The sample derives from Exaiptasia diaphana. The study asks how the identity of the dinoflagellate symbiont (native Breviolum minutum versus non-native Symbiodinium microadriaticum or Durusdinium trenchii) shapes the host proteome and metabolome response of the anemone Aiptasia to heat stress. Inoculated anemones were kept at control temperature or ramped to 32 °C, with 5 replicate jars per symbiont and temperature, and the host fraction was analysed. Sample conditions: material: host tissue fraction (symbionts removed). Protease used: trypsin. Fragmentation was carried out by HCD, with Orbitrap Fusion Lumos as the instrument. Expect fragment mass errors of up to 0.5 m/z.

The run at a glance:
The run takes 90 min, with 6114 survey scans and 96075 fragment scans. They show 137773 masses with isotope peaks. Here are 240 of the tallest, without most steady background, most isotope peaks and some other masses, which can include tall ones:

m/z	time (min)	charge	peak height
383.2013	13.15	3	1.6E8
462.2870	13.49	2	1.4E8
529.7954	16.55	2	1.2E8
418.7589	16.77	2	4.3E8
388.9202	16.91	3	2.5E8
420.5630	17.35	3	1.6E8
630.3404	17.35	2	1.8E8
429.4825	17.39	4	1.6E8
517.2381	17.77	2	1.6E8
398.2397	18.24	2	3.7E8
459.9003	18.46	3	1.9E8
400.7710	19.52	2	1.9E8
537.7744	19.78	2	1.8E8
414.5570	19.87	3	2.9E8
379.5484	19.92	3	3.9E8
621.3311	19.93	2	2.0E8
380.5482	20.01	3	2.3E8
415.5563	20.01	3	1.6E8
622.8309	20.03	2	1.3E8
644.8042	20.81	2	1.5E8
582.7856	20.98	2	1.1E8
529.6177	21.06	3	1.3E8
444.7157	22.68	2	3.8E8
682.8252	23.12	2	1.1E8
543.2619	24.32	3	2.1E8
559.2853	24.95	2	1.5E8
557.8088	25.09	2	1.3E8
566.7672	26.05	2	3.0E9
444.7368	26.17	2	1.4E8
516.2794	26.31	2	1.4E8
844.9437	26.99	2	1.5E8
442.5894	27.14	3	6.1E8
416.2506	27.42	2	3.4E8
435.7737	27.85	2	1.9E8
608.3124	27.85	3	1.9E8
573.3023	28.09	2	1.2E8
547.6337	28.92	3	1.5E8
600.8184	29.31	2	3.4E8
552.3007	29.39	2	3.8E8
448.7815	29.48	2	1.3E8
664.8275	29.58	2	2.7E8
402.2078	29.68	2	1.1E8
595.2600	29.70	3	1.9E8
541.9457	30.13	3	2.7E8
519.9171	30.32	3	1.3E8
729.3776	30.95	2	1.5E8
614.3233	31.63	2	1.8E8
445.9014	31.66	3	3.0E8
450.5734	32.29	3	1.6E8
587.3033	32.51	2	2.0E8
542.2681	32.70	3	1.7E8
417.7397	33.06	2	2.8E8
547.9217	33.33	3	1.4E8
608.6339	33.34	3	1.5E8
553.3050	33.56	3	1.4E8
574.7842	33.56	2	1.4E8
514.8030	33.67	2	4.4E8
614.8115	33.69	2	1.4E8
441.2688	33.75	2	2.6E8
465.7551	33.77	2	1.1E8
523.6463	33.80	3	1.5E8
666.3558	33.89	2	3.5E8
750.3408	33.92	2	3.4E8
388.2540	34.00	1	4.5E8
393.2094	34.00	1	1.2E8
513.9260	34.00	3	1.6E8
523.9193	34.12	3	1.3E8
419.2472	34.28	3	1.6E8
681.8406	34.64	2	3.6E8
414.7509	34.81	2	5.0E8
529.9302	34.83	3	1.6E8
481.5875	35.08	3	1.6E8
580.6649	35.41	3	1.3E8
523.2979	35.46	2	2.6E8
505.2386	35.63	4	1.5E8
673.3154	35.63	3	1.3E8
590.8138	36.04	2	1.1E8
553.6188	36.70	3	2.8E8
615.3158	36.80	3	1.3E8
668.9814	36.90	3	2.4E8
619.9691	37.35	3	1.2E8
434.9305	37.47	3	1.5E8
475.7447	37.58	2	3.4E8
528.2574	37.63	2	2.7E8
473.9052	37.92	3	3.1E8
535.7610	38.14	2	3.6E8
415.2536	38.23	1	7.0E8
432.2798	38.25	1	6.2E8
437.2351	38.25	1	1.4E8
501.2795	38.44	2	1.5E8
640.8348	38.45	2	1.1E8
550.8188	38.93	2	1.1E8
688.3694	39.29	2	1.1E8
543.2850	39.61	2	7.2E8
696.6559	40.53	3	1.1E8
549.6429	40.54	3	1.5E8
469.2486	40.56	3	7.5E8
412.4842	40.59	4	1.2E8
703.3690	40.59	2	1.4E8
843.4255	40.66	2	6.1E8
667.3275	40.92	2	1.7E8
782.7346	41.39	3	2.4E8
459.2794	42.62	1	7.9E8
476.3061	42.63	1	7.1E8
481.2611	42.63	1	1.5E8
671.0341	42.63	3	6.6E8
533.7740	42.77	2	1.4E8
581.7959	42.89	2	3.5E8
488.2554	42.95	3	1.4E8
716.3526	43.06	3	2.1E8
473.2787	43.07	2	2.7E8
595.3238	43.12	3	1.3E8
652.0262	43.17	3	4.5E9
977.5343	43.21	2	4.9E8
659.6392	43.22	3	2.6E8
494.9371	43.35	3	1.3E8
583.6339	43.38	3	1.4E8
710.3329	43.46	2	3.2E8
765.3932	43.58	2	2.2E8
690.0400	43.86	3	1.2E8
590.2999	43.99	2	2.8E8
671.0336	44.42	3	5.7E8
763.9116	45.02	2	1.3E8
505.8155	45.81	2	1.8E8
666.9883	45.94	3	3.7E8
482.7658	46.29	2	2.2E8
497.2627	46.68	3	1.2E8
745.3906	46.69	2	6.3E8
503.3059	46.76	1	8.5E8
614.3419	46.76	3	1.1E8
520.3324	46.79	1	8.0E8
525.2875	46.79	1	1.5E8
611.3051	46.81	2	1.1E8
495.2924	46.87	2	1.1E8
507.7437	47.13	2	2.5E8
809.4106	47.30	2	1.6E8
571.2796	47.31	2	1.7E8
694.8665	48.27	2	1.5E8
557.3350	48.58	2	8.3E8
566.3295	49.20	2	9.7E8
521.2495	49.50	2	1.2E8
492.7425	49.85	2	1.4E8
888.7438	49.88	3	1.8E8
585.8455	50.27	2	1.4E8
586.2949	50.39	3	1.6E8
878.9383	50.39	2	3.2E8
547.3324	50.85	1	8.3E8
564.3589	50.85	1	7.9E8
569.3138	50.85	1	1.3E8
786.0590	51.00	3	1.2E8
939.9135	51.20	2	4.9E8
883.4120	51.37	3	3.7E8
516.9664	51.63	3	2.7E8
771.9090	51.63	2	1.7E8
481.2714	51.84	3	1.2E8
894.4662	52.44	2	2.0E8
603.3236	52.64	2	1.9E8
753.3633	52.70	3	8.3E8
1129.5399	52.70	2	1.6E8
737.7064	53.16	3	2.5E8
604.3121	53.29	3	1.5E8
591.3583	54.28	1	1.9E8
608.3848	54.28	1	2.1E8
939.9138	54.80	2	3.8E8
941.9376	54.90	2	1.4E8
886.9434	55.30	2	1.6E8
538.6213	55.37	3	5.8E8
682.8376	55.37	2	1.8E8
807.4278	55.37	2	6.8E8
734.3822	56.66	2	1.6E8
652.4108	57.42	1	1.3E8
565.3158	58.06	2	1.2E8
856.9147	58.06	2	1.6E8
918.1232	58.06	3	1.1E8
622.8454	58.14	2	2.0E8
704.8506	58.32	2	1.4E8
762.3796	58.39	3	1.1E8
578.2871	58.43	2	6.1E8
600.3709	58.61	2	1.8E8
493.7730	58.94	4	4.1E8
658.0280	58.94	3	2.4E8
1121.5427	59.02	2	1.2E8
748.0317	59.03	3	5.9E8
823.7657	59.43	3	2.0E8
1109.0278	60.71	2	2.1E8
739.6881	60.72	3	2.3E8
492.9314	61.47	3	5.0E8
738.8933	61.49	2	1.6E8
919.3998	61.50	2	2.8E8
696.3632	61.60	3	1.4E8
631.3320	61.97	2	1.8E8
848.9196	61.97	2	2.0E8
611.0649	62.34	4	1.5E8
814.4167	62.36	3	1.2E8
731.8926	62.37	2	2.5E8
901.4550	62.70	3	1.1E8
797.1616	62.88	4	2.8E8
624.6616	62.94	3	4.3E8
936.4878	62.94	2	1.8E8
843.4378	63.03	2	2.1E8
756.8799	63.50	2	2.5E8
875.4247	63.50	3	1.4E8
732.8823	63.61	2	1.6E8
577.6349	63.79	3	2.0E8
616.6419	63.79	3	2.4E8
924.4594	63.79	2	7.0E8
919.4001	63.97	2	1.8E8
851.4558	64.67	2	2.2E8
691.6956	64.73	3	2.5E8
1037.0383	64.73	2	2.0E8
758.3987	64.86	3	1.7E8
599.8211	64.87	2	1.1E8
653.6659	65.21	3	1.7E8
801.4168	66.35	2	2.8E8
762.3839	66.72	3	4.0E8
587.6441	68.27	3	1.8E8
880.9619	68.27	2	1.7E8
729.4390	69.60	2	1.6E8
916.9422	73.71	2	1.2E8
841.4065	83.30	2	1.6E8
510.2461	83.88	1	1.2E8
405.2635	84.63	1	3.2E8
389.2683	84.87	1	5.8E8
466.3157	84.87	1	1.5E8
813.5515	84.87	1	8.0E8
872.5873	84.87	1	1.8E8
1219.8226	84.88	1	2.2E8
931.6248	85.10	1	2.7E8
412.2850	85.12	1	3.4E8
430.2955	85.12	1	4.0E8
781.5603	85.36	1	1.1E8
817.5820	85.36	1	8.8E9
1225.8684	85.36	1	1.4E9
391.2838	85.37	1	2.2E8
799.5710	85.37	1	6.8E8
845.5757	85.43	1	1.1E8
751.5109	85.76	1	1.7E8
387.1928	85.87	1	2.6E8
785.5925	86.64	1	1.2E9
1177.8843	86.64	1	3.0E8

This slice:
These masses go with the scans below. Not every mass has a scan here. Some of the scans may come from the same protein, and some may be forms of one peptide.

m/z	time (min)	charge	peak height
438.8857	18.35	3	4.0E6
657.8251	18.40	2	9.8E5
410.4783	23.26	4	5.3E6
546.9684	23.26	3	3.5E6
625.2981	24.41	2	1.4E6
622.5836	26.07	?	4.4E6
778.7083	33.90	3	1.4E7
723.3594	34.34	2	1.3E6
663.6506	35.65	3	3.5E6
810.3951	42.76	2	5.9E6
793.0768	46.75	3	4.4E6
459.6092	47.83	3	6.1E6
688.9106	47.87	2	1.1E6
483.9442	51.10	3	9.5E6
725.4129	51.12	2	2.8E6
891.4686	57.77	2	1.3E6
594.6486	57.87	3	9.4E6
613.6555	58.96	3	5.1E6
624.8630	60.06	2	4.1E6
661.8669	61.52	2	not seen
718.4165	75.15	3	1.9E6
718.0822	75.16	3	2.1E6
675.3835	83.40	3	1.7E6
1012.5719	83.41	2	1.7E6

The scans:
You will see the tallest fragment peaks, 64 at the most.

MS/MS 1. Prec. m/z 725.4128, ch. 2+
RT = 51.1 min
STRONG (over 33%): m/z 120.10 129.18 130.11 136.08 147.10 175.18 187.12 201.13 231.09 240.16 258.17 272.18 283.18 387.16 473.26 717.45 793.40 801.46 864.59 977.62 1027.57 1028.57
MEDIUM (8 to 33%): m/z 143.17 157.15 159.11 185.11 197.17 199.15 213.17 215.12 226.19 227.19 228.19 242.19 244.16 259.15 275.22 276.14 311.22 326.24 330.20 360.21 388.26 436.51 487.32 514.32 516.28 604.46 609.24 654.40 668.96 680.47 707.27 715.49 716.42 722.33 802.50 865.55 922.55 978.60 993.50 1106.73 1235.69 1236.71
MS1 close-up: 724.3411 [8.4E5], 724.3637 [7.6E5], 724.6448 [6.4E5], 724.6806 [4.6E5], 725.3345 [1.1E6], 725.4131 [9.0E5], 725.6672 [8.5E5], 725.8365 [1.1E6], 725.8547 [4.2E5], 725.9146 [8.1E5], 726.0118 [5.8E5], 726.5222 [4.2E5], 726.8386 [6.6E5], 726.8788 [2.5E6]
Identified fragments: 129.18 [y1-18], 864.59 [y7], 120.10 [immonium F], 717.45 [y6], 977.62 [y8], 187.12 [a2], 473.26 [b4], 147.10 [y1], 197.17 [b2-18], 668.96 [y11^2+], 604.46 [y5], 865.55 [y7 M+1], 215.12 [b2], 1235.69 [y10], 716.42 [parent-18^2+], 1106.73 [y9], 978.60 [y8 M+1], 326.24 [b3-18], 1236.71 [y10 M+1], 275.22 [y2], 388.26 [y3]
Proposed peptides:
1. LTEELFLSELKK | very high
Source protein: heme oxygenase (biliverdin-producing) (A0A913XLP4)

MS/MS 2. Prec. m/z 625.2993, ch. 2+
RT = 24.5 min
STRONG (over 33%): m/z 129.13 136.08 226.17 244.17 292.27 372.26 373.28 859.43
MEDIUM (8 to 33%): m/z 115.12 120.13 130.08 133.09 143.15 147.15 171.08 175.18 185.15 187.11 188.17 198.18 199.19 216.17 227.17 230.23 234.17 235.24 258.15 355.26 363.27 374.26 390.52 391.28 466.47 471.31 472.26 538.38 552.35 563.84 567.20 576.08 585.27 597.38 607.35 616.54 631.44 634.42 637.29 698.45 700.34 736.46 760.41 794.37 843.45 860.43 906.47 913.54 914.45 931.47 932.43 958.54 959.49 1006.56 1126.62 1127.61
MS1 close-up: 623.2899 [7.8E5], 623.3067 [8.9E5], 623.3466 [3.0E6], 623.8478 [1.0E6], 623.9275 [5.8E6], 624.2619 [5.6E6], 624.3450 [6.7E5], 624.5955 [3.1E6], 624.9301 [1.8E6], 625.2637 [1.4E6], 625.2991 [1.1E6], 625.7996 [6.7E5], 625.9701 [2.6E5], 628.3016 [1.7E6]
Identified fragments: 136.08 [immonium Y], 129.13 [b2], 859.43 [y7], 226.17 [y2-18], 244.17 [y2], 292.27 [b3], 760.41 [y6], 147.15 [y1], 860.43 [y7 M+1], 958.54 [y8], 355.26 [y3-18], 363.27 [a4], 631.44 [y5], 391.28 [b4], 1006.56 [b9], 616.54 [parent-18^2+], 959.49 [y8 M+1]
Proposed peptides:
1. AGYVVEEEEPK | very high
Source protein: heme oxygenase (biliverdin-producing) (A0A913XLP4)

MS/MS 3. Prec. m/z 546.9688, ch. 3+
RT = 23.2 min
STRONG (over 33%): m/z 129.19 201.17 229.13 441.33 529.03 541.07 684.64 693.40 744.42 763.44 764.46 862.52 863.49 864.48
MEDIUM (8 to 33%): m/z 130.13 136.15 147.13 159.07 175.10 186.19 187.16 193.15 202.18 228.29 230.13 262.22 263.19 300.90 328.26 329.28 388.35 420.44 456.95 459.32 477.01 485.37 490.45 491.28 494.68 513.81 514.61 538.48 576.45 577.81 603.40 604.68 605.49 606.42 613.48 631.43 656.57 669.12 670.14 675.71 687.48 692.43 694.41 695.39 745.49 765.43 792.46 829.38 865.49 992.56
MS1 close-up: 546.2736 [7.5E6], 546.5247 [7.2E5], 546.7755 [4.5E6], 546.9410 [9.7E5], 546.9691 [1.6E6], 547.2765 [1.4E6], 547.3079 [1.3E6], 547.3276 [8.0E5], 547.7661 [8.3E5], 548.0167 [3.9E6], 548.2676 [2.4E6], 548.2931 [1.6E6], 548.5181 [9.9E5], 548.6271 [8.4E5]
Identified fragments: 684.64 [y12^2+ or b13^2+], 541.07 [parent-18^3+], 513.81 [y9^2+], 300.90 [y5^2+], 577.81 [b11^2+ or y10^2+], 692.43 [b7-18], 175.10 [y1], 613.48 [b6], 485.37 [y4 or b5], 159.07 [b2]
Proposed peptides:
1. SAINVKPLTDDRGPR | very high
Source protein: DUF985 domain-containing protein (A0A913X709)

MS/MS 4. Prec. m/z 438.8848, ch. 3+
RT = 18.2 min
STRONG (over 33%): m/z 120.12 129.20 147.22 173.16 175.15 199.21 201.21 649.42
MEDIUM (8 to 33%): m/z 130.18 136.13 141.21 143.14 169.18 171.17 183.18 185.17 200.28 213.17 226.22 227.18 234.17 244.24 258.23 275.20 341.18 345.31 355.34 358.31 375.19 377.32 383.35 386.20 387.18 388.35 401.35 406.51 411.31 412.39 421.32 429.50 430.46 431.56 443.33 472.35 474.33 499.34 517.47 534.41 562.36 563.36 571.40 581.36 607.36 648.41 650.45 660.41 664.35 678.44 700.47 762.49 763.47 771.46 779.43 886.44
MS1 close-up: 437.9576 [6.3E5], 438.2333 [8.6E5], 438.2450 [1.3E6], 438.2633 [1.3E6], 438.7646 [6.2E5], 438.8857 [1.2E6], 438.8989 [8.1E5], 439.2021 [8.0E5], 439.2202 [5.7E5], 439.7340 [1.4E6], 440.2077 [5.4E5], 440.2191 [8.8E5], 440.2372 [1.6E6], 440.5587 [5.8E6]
Identified fragments: 129.20 [y1-18], 120.12 [immonium F], 147.22 [y1], 183.18 [a2], 771.46 [y8], 429.50 [b4], 517.47 [y10^2+], 886.44 [y9], 258.23 [y3-17 or y8^3+], 386.20 [y8^2+], 275.20 [y3], 499.34 [y5], 411.31 [b4-18], 700.47 [y7]
Proposed peptides:
1. IPAFDASNSHGAK | very high
Source protein: heme oxygenase (biliverdin-producing) (A0A913XLP4)

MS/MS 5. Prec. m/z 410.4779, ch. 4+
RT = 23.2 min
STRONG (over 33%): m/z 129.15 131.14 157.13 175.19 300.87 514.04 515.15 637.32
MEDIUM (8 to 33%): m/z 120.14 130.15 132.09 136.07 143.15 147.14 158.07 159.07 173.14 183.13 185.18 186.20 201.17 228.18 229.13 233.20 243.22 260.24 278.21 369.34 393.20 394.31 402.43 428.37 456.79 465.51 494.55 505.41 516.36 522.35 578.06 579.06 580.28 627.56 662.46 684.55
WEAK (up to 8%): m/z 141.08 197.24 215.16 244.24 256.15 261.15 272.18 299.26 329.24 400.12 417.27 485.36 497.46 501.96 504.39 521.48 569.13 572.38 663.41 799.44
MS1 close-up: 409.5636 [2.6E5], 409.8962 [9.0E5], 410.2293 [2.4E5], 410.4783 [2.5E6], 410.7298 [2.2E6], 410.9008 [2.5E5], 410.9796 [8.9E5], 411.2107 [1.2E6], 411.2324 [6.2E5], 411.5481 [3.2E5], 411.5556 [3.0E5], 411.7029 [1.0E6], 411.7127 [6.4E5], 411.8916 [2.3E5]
The same neutral mass as scan 3, at another charge and at about the same time. Shared peaks include that scan's b2, y1, y5^2+ and y9^2+.
Identified fragments: 514.04 [y9^2+], 131.14 [a2], 300.87 [y5^2+], 157.13 [y1-18], 175.19 [y1], 578.06 [y10^2+ or b11^2+], 684.55 [y12^2+ or b13^2+], 627.56 [y11^2+], 243.22 [y4^2+ or b5^2+], 159.07 [b2], 494.55 [y13^3+], 465.51 [y8^2+], 329.24 [y3], 799.44 [y7-17], 141.08 [b2-18]
Proposed peptides:
1. SAINVKPLTDDRGPR | very high
Source protein: DUF985 domain-containing protein (A0A913X709)

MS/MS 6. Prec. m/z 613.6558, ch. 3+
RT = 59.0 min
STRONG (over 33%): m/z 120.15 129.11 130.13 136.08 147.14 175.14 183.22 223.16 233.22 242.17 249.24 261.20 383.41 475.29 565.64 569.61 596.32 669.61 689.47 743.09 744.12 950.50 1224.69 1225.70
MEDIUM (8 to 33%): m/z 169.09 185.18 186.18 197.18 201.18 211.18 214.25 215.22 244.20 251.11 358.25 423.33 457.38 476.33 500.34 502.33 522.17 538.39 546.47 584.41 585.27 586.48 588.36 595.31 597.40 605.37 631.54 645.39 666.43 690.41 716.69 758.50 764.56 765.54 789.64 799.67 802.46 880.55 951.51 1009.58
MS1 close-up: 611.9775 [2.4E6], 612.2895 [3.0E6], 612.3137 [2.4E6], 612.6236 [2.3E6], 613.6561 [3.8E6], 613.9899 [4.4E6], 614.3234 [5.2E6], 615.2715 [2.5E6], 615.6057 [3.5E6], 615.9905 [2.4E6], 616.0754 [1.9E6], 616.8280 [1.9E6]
Identified fragments: 743.09 [y13^2+], 120.15 [immonium F], 669.61 [y12^2+], 136.08 [immonium Y], 129.11 [y1-18], 1224.69 [y11], 147.14 [y1], 1225.70 [y11 M+1], 242.17 [b2], 383.41 [y6^2+], 666.43 [y5], 502.33 [b4], 799.67 [y14^2+], 538.39 [y4], 1009.58 [y8], 423.33 [y3], 880.55 [y7], 214.25 [a2], 584.41 [y10^2+]
Proposed peptides:
1. (+57.02)-SPIFIGSAEDVKDYLK | low
Source protein: Fructose-1,6-bisphosphatase isozyme 2 (A0A913YHQ6), if the peptide is right

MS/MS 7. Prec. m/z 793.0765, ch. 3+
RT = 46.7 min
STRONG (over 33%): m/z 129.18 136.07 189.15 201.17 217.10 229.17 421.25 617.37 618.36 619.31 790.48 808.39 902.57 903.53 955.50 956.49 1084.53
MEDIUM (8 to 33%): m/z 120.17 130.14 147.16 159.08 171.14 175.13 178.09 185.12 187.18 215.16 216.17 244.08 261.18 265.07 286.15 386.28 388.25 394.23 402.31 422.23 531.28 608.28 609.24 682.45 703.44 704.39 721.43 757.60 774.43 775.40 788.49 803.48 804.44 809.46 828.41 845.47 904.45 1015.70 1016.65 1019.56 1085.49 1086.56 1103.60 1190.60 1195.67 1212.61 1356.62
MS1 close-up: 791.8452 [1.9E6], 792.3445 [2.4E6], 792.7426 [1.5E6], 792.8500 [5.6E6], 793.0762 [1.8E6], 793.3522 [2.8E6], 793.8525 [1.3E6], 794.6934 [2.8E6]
Identified fragments: 617.37 [y11^2+], 790.48 [y7], 129.18 [y1-18 or b3^2+], 903.53 [y8], 229.17 [a3], 902.57 [b9], 136.07 [immonium Y], 703.44 [y6], 1015.70 [b10], 845.47 [b8], 147.16 [y1], 1016.65 [b10 M+1], 682.45 [b7], 531.28 [y4], 757.60 [y15-18^2+], 386.28 [y3-17]
Proposed peptides:
1. KAGIAQLYGIAGDTNISGDQQQK picked at isotope +1 | very high
Source protein: Fructose-1,6-bisphosphatase isozyme 2 (A0A913YHQ6)

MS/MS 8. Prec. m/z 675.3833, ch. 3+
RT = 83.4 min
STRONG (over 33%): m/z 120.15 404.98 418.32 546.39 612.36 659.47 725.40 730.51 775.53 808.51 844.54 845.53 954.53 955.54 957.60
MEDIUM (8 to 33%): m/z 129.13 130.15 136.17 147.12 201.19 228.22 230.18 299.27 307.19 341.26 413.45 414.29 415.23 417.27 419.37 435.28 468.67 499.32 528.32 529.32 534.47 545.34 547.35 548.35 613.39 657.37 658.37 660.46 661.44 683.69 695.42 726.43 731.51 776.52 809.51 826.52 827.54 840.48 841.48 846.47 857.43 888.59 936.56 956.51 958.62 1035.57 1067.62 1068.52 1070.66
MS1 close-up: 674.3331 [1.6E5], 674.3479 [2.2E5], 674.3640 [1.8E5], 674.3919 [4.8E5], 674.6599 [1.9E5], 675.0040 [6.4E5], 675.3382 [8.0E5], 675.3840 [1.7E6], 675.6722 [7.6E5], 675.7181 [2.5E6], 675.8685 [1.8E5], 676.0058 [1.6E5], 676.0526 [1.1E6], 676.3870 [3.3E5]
Identified fragments: 844.54 [y8], 954.53 [b10], 845.53 [y8 M+1], 955.54 [b10 M+1], 957.60 [y9], 659.47 [y6], 730.51 [y7], 725.40 [b8], 612.36 [b7], 418.32 [y4], 808.51 [b9-18], 546.39 [y5], 1067.62 [b11], 683.69 [b14^2+], 129.13 [y1-18], 528.32 [y5-18], 958.62 [y9 M+1], 228.22 [y2-18], 147.12 [y1], 936.56 [b10-18], 1068.52 [b11 M+1], 827.54 [y8-17], 726.43 [b8 M+1], 731.51 [y7 M+1], 1070.66 [y10], 660.46 [y6 M+1], 826.52 [b9], 534.47 [b11^2+], 809.51 [b9-18 M+1], 613.39 [b7 M+1], 299.27 [y3-18]
Proposed peptides:
1. IPGATGDLTQLLNAIQTAVK | very high
Source protein: Fructose-1,6-bisphosphatase isozyme 2 (A0A913YHQ6)

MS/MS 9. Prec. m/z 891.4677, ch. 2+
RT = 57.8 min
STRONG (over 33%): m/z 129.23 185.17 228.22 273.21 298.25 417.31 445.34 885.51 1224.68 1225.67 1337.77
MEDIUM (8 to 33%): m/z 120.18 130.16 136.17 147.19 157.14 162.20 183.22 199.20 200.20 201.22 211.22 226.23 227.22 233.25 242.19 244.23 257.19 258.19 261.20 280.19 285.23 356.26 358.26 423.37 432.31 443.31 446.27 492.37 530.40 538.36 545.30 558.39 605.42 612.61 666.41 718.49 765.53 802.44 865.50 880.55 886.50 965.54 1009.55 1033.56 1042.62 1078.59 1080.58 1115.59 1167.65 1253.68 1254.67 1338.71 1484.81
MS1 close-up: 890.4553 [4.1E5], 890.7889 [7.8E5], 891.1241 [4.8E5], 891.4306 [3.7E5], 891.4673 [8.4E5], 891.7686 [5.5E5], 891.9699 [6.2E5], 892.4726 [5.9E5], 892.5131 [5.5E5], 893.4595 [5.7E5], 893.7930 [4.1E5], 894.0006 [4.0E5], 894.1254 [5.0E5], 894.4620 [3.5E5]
Identified fragments: 1224.68 [y11], 445.34 [b4], 298.25 [b3], 129.23 [y1-18], 1225.67 [y11 M+1], 1337.77 [y12], 185.17 [b2], 417.31 [a4], 136.17 [immonium Y], 147.19 [y1], 1338.71 [y12 M+1], 765.53 [y6], 1167.65 [y10], 120.18 [immonium F], 157.14 [a2], 666.41 [y5], 1080.58 [y9], 558.39 [b5], 1484.81 [y13], 538.36 [y4], 423.37 [y3], 446.27 [b4 M+1], 530.40 [a5], 880.55 [y7], 280.19 [b3-18], 242.19 [y2-18], 1009.55 [y8]
Proposed peptides:
1. SPIFIGSAEDVKDYLK | very high
Source protein: Fructose-1,6-bisphosphatase isozyme 2 (A0A913YHQ6)

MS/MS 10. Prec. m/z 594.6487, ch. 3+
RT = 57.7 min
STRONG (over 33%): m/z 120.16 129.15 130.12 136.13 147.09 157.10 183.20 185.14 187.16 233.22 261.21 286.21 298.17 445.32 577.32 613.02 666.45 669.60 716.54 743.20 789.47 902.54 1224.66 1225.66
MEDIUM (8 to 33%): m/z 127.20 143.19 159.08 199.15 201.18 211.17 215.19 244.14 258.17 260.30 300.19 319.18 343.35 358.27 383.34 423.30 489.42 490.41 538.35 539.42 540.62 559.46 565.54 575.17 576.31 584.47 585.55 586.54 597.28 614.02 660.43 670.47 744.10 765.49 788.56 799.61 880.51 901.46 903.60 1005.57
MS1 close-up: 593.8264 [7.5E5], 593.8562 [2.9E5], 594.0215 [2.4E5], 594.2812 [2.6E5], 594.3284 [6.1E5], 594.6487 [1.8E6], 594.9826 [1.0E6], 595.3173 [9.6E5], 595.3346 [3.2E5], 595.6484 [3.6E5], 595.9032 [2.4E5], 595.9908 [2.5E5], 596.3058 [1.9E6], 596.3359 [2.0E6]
The same neutral mass as scan 9, in a different charge state and at about the same time. The peaks in common include scan 9's b4, y1, y3, y4, y5, y6, y7 and y11.
Identified fragments: 613.02 [y11^2+], 120.16 [immonium F], 185.14 [b2], 669.60 [y12^2+], 743.20 [y13^2+], 129.15 [y1-18], 1224.66 [y11], 157.10 [a2], 902.54 [b9], 147.09 [y1], 298.17 [b3], 1225.66 [y11 M+1], 445.32 [b4], 136.13 [immonium Y], 666.45 [y5], 538.35 [y4], 423.30 [y3], 799.61 [y14^2+], 880.51 [y7], 660.43 [y12-18^2+], 584.47 [y10^2+], 903.60 [b9 M+1], 260.30 [y2], 765.49 [y6], 383.34 [y6^2+]
Proposed peptides:
1. SPIFIGSAEDVKDYLK | very high
Source protein: Fructose-1,6-bisphosphatase isozyme 2 (A0A913YHQ6)

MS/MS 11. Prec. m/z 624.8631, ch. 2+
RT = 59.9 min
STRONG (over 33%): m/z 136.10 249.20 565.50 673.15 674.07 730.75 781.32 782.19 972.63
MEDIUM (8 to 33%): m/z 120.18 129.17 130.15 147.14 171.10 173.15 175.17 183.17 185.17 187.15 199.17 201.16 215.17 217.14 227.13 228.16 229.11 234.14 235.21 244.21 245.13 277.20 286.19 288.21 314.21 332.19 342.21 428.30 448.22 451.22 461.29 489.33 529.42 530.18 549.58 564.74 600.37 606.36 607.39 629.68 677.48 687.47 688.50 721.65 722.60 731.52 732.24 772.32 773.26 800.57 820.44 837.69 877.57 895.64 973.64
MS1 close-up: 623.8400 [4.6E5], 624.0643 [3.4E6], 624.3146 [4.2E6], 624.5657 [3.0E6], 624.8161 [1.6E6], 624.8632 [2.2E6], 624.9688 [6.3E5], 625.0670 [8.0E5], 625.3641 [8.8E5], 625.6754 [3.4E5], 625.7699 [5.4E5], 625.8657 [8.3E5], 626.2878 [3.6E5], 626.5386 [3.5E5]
Identified fragments: 972.63 [y10], 249.20 [a2], 973.64 [y10 M+1], 129.17 [y1-18], 687.47 [y7], 277.20 [b2], 800.57 [y8], 600.37 [y6], 147.14 [y1], 688.50 [y7 M+1]
Proposed peptides:
1. YLGDLSGGLILK | high
Source protein: heme oxygenase (biliverdin-producing) (A0A913XLP4)

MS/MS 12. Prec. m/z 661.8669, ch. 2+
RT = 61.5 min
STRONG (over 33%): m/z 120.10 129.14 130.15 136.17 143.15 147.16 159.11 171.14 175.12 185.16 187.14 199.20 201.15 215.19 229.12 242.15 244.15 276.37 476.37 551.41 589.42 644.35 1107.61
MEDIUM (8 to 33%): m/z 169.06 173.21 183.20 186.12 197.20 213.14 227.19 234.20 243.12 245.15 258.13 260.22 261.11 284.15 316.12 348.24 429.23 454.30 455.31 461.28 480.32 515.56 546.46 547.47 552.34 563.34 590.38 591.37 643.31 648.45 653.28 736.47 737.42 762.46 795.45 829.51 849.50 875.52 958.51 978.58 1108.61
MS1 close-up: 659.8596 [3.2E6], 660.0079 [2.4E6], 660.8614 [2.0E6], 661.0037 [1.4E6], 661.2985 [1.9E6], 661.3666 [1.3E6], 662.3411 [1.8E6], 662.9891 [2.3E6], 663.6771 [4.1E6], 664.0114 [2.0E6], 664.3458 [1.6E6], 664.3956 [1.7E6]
Identified fragments: 120.10 [immonium F], 129.14 [y1-18], 187.14 [a2], 147.16 [y1], 589.42 [y5], 215.19 [b2], 476.37 [y4], 242.15 [y2-18], 1107.61 [y9], 260.22 [y2], 197.20 [b2-18], 736.47 [y6], 455.31 [b4-18], 1108.61 [y9 M+1], 849.50 [y7], 316.12 [a3], 978.58 [y8]
Proposed peptides:
1. LTEELFLSELK picked at isotope +1 | very high
Source protein: heme oxygenase (biliverdin-producing) (A0A913XLP4)

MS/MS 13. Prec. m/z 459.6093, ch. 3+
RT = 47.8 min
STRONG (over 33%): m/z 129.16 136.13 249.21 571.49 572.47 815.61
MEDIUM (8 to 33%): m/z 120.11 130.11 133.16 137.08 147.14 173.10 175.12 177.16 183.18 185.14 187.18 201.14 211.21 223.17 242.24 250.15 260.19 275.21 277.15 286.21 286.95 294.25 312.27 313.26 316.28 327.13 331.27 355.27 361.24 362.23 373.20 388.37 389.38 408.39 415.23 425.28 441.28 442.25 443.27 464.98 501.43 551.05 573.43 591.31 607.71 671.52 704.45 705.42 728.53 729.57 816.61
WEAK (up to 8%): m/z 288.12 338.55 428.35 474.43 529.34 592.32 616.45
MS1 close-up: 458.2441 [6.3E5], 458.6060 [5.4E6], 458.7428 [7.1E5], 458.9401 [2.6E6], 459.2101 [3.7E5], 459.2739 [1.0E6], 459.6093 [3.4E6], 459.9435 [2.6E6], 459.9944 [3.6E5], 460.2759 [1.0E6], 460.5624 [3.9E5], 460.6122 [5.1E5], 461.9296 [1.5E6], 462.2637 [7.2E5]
Compared with scan 11, this peptide measures about 128.09 Da heavier. Shared peaks include scan 11's b2 and y1. Shifted by that mass: that scan's y6 to 728.53 (y7 here), y7 to 815.61 (y8 here).
Identified fragments: 136.13 [immonium Y], 249.21 [a2], 129.16 [y1-18], 815.61 [y8], 147.14 [y1], 728.53 [y7], 388.37 [y3], 816.61 [y8 M+1], 551.05 [y11^2+], 275.21 [y2], 501.43 [y4], 729.57 [y7 M+1], 408.39 [y8^2+], 316.28 [b6-18^2+ or b3-18], 464.98 [y9^2+], 671.52 [y6], 277.15 [b2]
Proposed peptides:
1. YLGDLSGGLILKK | very high
Source protein: heme oxygenase (biliverdin-producing) (A0A913XLP4)

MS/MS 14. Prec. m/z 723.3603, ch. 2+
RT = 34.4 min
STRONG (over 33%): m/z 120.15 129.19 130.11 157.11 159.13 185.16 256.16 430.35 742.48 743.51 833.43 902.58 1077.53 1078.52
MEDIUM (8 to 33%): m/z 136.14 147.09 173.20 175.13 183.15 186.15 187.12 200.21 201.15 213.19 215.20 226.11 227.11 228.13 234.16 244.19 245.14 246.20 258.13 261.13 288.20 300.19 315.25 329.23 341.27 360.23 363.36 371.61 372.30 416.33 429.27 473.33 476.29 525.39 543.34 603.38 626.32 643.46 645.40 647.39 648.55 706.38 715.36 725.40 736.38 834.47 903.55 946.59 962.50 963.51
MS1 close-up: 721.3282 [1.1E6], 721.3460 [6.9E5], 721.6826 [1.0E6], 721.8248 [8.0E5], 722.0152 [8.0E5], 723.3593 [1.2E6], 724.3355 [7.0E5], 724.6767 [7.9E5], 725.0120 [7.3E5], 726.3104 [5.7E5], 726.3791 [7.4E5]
Identified fragments: 129.19 [y1-18], 185.16 [b2], 157.11 [a2], 256.16 [b3], 1077.53 [y10], 1078.52 [y10 M+1], 833.43 [y8], 147.09 [y1], 962.50 [y9], 647.39 [y6], 963.51 [y9 M+1], 834.47 [y8 M+1], 234.16 [y2], 363.36 [y3], 476.29 [y4], 341.27 [a4]
Proposed peptides:
1. ALAIDEGEGNLESK | very high
Source protein: Spastin (A0A913Y1Z6)

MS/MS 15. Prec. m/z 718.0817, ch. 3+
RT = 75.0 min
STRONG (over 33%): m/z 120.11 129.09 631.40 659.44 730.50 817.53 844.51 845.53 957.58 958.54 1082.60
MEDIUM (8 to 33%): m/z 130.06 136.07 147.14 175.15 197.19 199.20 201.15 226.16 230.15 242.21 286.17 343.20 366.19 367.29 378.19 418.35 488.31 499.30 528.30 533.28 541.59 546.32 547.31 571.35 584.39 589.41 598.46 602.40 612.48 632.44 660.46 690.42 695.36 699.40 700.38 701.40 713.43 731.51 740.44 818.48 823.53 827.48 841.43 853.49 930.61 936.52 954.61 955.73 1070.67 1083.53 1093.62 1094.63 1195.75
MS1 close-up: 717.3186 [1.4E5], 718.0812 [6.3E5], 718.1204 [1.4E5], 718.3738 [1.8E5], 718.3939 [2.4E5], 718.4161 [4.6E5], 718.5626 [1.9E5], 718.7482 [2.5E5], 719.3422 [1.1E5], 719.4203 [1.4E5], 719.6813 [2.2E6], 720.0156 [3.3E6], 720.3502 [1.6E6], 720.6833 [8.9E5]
Compared with scan 8, the neutral mass is about 128.10 Da heavier. Shared peaks include that scan's y1, y4, y5, y6, y7, y8, y9 and y10. Shifted by that mass, divided by the ion's charge: that scan's b7 to 740.44 (b8 here), b8 to 853.49 (b9 here), b10 to 1082.60 (b11 here), b11 to 1195.75 (b12 here), b11^2+ to 598.46 (b12^2+ here).
Identified fragments: 844.51 [y8], 129.09 [y1-18], 957.58 [y9], 1082.60 [b11], 845.53 [y8 M+1], 659.44 [y6], 730.50 [y7], 958.54 [y9 M+1], 1083.53 [b11 M+1], 853.49 [b9], 936.52 [b10-18], 546.32 [y5], 242.21 [b2], 378.19 [b4-18], 1070.67 [y10], 418.35 [y4], 740.44 [b8], 827.48 [y8-17], 598.46 [b12^2+], 147.14 [y1], 660.46 [y6 M+1], 589.41 [b12-18^2+], 1195.75 [b12], 528.30 [y5-18], 731.51 [y7 M+1], 713.43 [y7-17]
Proposed peptides:
1. KIPGATGDLTQLLNAIQTAVK | very high
Source protein: Fructose-1,6-bisphosphatase isozyme 2 (A0A913YHQ6)

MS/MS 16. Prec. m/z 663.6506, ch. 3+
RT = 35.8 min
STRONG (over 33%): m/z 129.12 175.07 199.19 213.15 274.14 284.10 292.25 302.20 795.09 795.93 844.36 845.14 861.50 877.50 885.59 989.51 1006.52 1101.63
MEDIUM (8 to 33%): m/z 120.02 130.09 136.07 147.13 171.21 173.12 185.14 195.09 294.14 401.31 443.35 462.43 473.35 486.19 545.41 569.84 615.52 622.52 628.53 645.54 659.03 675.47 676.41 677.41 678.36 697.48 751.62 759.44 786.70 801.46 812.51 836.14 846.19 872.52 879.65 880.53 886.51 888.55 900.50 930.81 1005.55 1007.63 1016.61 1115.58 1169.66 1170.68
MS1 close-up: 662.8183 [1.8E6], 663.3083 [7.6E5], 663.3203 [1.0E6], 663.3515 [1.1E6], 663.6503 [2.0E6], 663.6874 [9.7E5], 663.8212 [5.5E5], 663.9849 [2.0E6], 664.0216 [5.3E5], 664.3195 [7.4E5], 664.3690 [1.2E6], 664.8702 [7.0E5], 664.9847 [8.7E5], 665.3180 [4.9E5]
Identified fragments: 795.09 [y13^2+], 129.12 [y1-18], 213.15 [b2-18], 274.14 [a3], 1101.63 [b10], 844.36 [y14^2+], 302.20 [b3], 622.52 [y10^2+ or y5], 759.44 [y6], 462.43 [y4], 1016.61 [y8], 401.31 [b4], 675.47 [b12-18^2+], 751.62 [y12^2+], 888.55 [y7], 147.13 [y1], 294.14 [y2], 930.81 [y16^2+], 120.02 [immonium F]
Proposed peptides:
1. (+42.01)-STAVSEENIKEHC(+57.02)PAFK | very high
Source protein: heme oxygenase (biliverdin-producing) (A0A913XLP4)

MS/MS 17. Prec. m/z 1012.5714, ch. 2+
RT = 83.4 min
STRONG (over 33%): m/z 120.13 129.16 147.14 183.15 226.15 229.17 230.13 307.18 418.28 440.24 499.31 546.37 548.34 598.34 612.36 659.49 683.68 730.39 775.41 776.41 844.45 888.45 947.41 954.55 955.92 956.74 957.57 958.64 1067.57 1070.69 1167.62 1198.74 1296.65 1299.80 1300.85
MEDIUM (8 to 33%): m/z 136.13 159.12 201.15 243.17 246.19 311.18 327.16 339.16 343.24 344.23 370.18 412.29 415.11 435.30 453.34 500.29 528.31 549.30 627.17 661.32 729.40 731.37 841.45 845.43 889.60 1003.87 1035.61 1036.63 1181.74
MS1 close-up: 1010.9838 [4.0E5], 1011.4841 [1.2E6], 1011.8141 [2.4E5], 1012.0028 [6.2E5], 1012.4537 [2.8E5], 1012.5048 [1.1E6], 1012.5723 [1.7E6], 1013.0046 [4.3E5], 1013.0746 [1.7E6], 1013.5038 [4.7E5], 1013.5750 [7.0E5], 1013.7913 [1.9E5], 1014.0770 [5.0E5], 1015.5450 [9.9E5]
The same neutral mass as scan 8, at another charge and at about the same time. Recurring here: scan 8's b11, y1, y4, y5, y6, y7, y8 and y10.
Identified fragments: 418.28 [y4], 844.45 [y8], 183.15 [a2], 1070.69 [y10], 1299.80 [y12], 612.36 [b7], 954.55 [b10], 546.37 [y5], 730.39 [y7], 129.16 [y1-18], 147.14 [y1], 1067.57 [b11], 1300.85 [y12 M+1], 440.24 [b5], 1198.74 [y11], 659.49 [y6], 845.43 [y8 M+1], 339.16 [b4], 1003.87 [parent-18^2+], 412.29 [a5], 246.19 [y2], 311.18 [a4], 1181.74 [y11-17]
Proposed peptides:
1. IPGATGDLTQLLNAIQTAVK | very high
Source protein: Fructose-1,6-bisphosphatase isozyme 2 (A0A913YHQ6)

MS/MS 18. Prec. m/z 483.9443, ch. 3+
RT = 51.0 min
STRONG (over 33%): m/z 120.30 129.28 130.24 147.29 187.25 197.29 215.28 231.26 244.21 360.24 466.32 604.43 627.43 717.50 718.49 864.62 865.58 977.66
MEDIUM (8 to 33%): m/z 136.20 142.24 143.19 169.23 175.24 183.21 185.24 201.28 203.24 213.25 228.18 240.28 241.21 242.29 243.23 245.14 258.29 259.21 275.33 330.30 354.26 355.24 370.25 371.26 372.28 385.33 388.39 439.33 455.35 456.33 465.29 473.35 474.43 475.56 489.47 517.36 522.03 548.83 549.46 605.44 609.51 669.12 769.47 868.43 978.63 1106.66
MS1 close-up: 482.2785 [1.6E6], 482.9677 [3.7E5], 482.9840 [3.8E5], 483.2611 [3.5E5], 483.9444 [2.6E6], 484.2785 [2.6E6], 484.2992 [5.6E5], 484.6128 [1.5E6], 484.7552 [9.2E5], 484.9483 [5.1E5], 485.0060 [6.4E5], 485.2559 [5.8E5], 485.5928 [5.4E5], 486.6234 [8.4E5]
The same neutral mass as scan 1, at another charge and at about the same time. The peaks in common include scan 1's y2, y3, y5, y6, y7, y8, y9 and y11^2+.
Identified fragments: 120.30 [immonium F], 604.43 [y5], 129.28 [y1-18], 717.50 [y6], 864.62 [y7], 187.25 [a2], 147.29 [y1], 215.28 [b2], 865.58 [y7 M+1], 718.49 [y6 M+1], 977.66 [y8], 605.44 [y5 M+1], 473.35 [b4], 455.35 [b4-18], 609.51 [y10-18^2+], 669.12 [y11^2+], 388.39 [y3], 1106.66 [y9], 275.33 [y2], 978.63 [y8 M+1], 517.36 [y4], 258.29 [y2-17], 489.47 [y8^2+]
Proposed peptides:
1. LTEELFLSELKK | very high
Source protein: heme oxygenase (biliverdin-producing) (A0A913XLP4)

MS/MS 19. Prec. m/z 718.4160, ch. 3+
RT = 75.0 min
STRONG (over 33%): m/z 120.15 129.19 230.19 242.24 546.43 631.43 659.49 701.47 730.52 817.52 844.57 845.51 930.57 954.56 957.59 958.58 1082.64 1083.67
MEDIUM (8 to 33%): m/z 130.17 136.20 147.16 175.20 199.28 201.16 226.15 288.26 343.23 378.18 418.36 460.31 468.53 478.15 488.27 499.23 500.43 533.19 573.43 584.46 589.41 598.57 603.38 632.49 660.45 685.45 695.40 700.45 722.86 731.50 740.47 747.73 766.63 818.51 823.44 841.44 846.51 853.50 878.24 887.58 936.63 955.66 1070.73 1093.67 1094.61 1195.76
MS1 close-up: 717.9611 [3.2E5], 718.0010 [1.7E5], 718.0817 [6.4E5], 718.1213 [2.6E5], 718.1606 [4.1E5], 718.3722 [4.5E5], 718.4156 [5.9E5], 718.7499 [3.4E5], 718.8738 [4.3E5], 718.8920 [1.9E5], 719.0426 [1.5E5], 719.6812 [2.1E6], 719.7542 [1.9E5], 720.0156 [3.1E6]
Identified fragments: 844.57 [y8], 129.19 [y1-18], 957.59 [y9], 845.51 [y8 M+1], 1082.64 [b11], 954.56 [b10], 659.49 [y6], 958.58 [y9 M+1], 730.52 [y7], 242.24 [b2], 1083.67 [b11 M+1], 546.43 [y5], 740.47 [b8], 598.57 [b12^2+], 1070.73 [y10], 936.63 [b10-18], 418.36 [y4], 853.50 [b9], 955.66 [b10 M+1], 589.41 [b12-18^2+], 747.73 [b15^2+], 478.15 [b10^2+], 731.50 [y7 M+1], 147.16 [y1], 1195.76 [b12]
Proposed peptides:
1. KIPGATGDLTQLLNAIQTAVK picked at isotope +1 | very high
Source protein: Fructose-1,6-bisphosphatase isozyme 2 (A0A913YHQ6)

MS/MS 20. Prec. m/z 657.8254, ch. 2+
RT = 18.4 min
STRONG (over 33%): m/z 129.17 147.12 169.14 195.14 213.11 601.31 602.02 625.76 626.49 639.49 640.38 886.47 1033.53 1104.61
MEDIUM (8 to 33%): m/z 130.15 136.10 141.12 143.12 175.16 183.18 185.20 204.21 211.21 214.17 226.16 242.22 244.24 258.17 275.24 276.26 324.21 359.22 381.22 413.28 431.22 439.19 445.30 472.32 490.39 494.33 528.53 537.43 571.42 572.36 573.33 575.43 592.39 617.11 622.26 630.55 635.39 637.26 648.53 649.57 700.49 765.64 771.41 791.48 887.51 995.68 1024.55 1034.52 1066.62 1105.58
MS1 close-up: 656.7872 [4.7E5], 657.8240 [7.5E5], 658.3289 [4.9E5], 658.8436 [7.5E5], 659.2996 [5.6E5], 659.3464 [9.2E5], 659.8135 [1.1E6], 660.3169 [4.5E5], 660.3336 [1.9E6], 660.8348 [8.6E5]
Same neutral mass as scan 4, at another charge and at about the same time. The peaks in common include scan 4's y1, y3, y7, y8 and y9.
Identified fragments: 129.17 [y1-18], 601.31 [y12^2+], 1033.53 [y10], 1104.61 [y11], 147.12 [y1], 886.47 [y9], 648.53 [parent-18^2+], 771.41 [y8], 1105.58 [y11 M+1], 211.21 [b2], 887.51 [y9 M+1], 1034.52 [y10 M+1], 700.49 [y7], 183.18 [a2], 258.17 [y3-17], 275.24 [y3]
Proposed peptides:
1. IPAFDASNSHGAK | very high
Source protein: heme oxygenase (biliverdin-producing) (A0A913XLP4)

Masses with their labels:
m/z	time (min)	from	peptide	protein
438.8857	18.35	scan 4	IPAFDASNSHGAK	heme oxygenase (biliverdin-producing) (A0A913XLP4)
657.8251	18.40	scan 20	IPAFDASNSHGAK	heme oxygenase (biliverdin-producing) (A0A913XLP4)
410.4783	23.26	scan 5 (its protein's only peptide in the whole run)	SAINVKPLTDDRGPR	DUF985 domain-containing protein (A0A913X709) (rests on one peptide)
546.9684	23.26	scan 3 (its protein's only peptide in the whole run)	SAINVKPLTDDRGPR	DUF985 domain-containing protein (A0A913X709) (rests on one peptide)
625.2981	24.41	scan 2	AGYVVEEEEPK	heme oxygenase (biliverdin-producing) (A0A913XLP4)
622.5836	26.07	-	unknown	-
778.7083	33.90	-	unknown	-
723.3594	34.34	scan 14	ALAIDEGEGNLESK	Spastin (A0A913Y1Z6)
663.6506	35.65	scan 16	(+42.01)-STAVSEENIKEHC(+57.02)PAFK	heme oxygenase (biliverdin-producing) (A0A913XLP4)
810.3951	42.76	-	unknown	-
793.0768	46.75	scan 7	KAGIAQLYGIAGDTNISGDQQQK picked at isotope +1	Fructose-1,6-bisphosphatase isozyme 2 (A0A913YHQ6)
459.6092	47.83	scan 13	YLGDLSGGLILKK	heme oxygenase (biliverdin-producing) (A0A913XLP4)
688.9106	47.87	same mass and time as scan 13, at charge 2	YLGDLSGGLILKK	heme oxygenase (biliverdin-producing) (A0A913XLP4)
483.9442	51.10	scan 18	LTEELFLSELKK	heme oxygenase (biliverdin-producing) (A0A913XLP4)
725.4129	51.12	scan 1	LTEELFLSELKK	heme oxygenase (biliverdin-producing) (A0A913XLP4)
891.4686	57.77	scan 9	SPIFIGSAEDVKDYLK	Fructose-1,6-bisphosphatase isozyme 2 (A0A913YHQ6)
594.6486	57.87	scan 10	SPIFIGSAEDVKDYLK	Fructose-1,6-bisphosphatase isozyme 2 (A0A913YHQ6)
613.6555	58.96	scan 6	(+57.02)-SPIFIGSAEDVKDYLK (uncertain)	Fructose-1,6-bisphosphatase isozyme 2 (A0A913YHQ6), if the peptide is right
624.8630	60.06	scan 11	YLGDLSGGLILK	heme oxygenase (biliverdin-producing) (A0A913XLP4)
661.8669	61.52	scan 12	LTEELFLSELK picked at isotope +1	heme oxygenase (biliverdin-producing) (A0A913XLP4)
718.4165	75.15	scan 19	KIPGATGDLTQLLNAIQTAVK picked at isotope +1	Fructose-1,6-bisphosphatase isozyme 2 (A0A913YHQ6)
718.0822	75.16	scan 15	KIPGATGDLTQLLNAIQTAVK	Fructose-1,6-bisphosphatase isozyme 2 (A0A913YHQ6)
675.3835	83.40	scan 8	IPGATGDLTQLLNAIQTAVK	Fructose-1,6-bisphosphatase isozyme 2 (A0A913YHQ6)
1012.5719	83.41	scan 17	IPGATGDLTQLLNAIQTAVK	Fructose-1,6-bisphosphatase isozyme 2 (A0A913YHQ6)

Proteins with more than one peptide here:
- Scans 1, 2, 4, 11, 12, 13, 16, 18 and 20: 7 peptides of heme oxygenase (biliverdin-producing) (A0A913XLP4). These scans cover residues 2-18, 26-37, 320-332, 535-547 and 619-629 of its 702 residues.
- Scans 7, 8, 9, 10, 15, 17 and 19: 4 peptides of Fructose-1,6-bisphosphatase isozyme 2 (A0A913YHQ6). These scans cover residues 19-39, 47-69 and 313-328 of its 335 residues. Scan 6 may belong here too.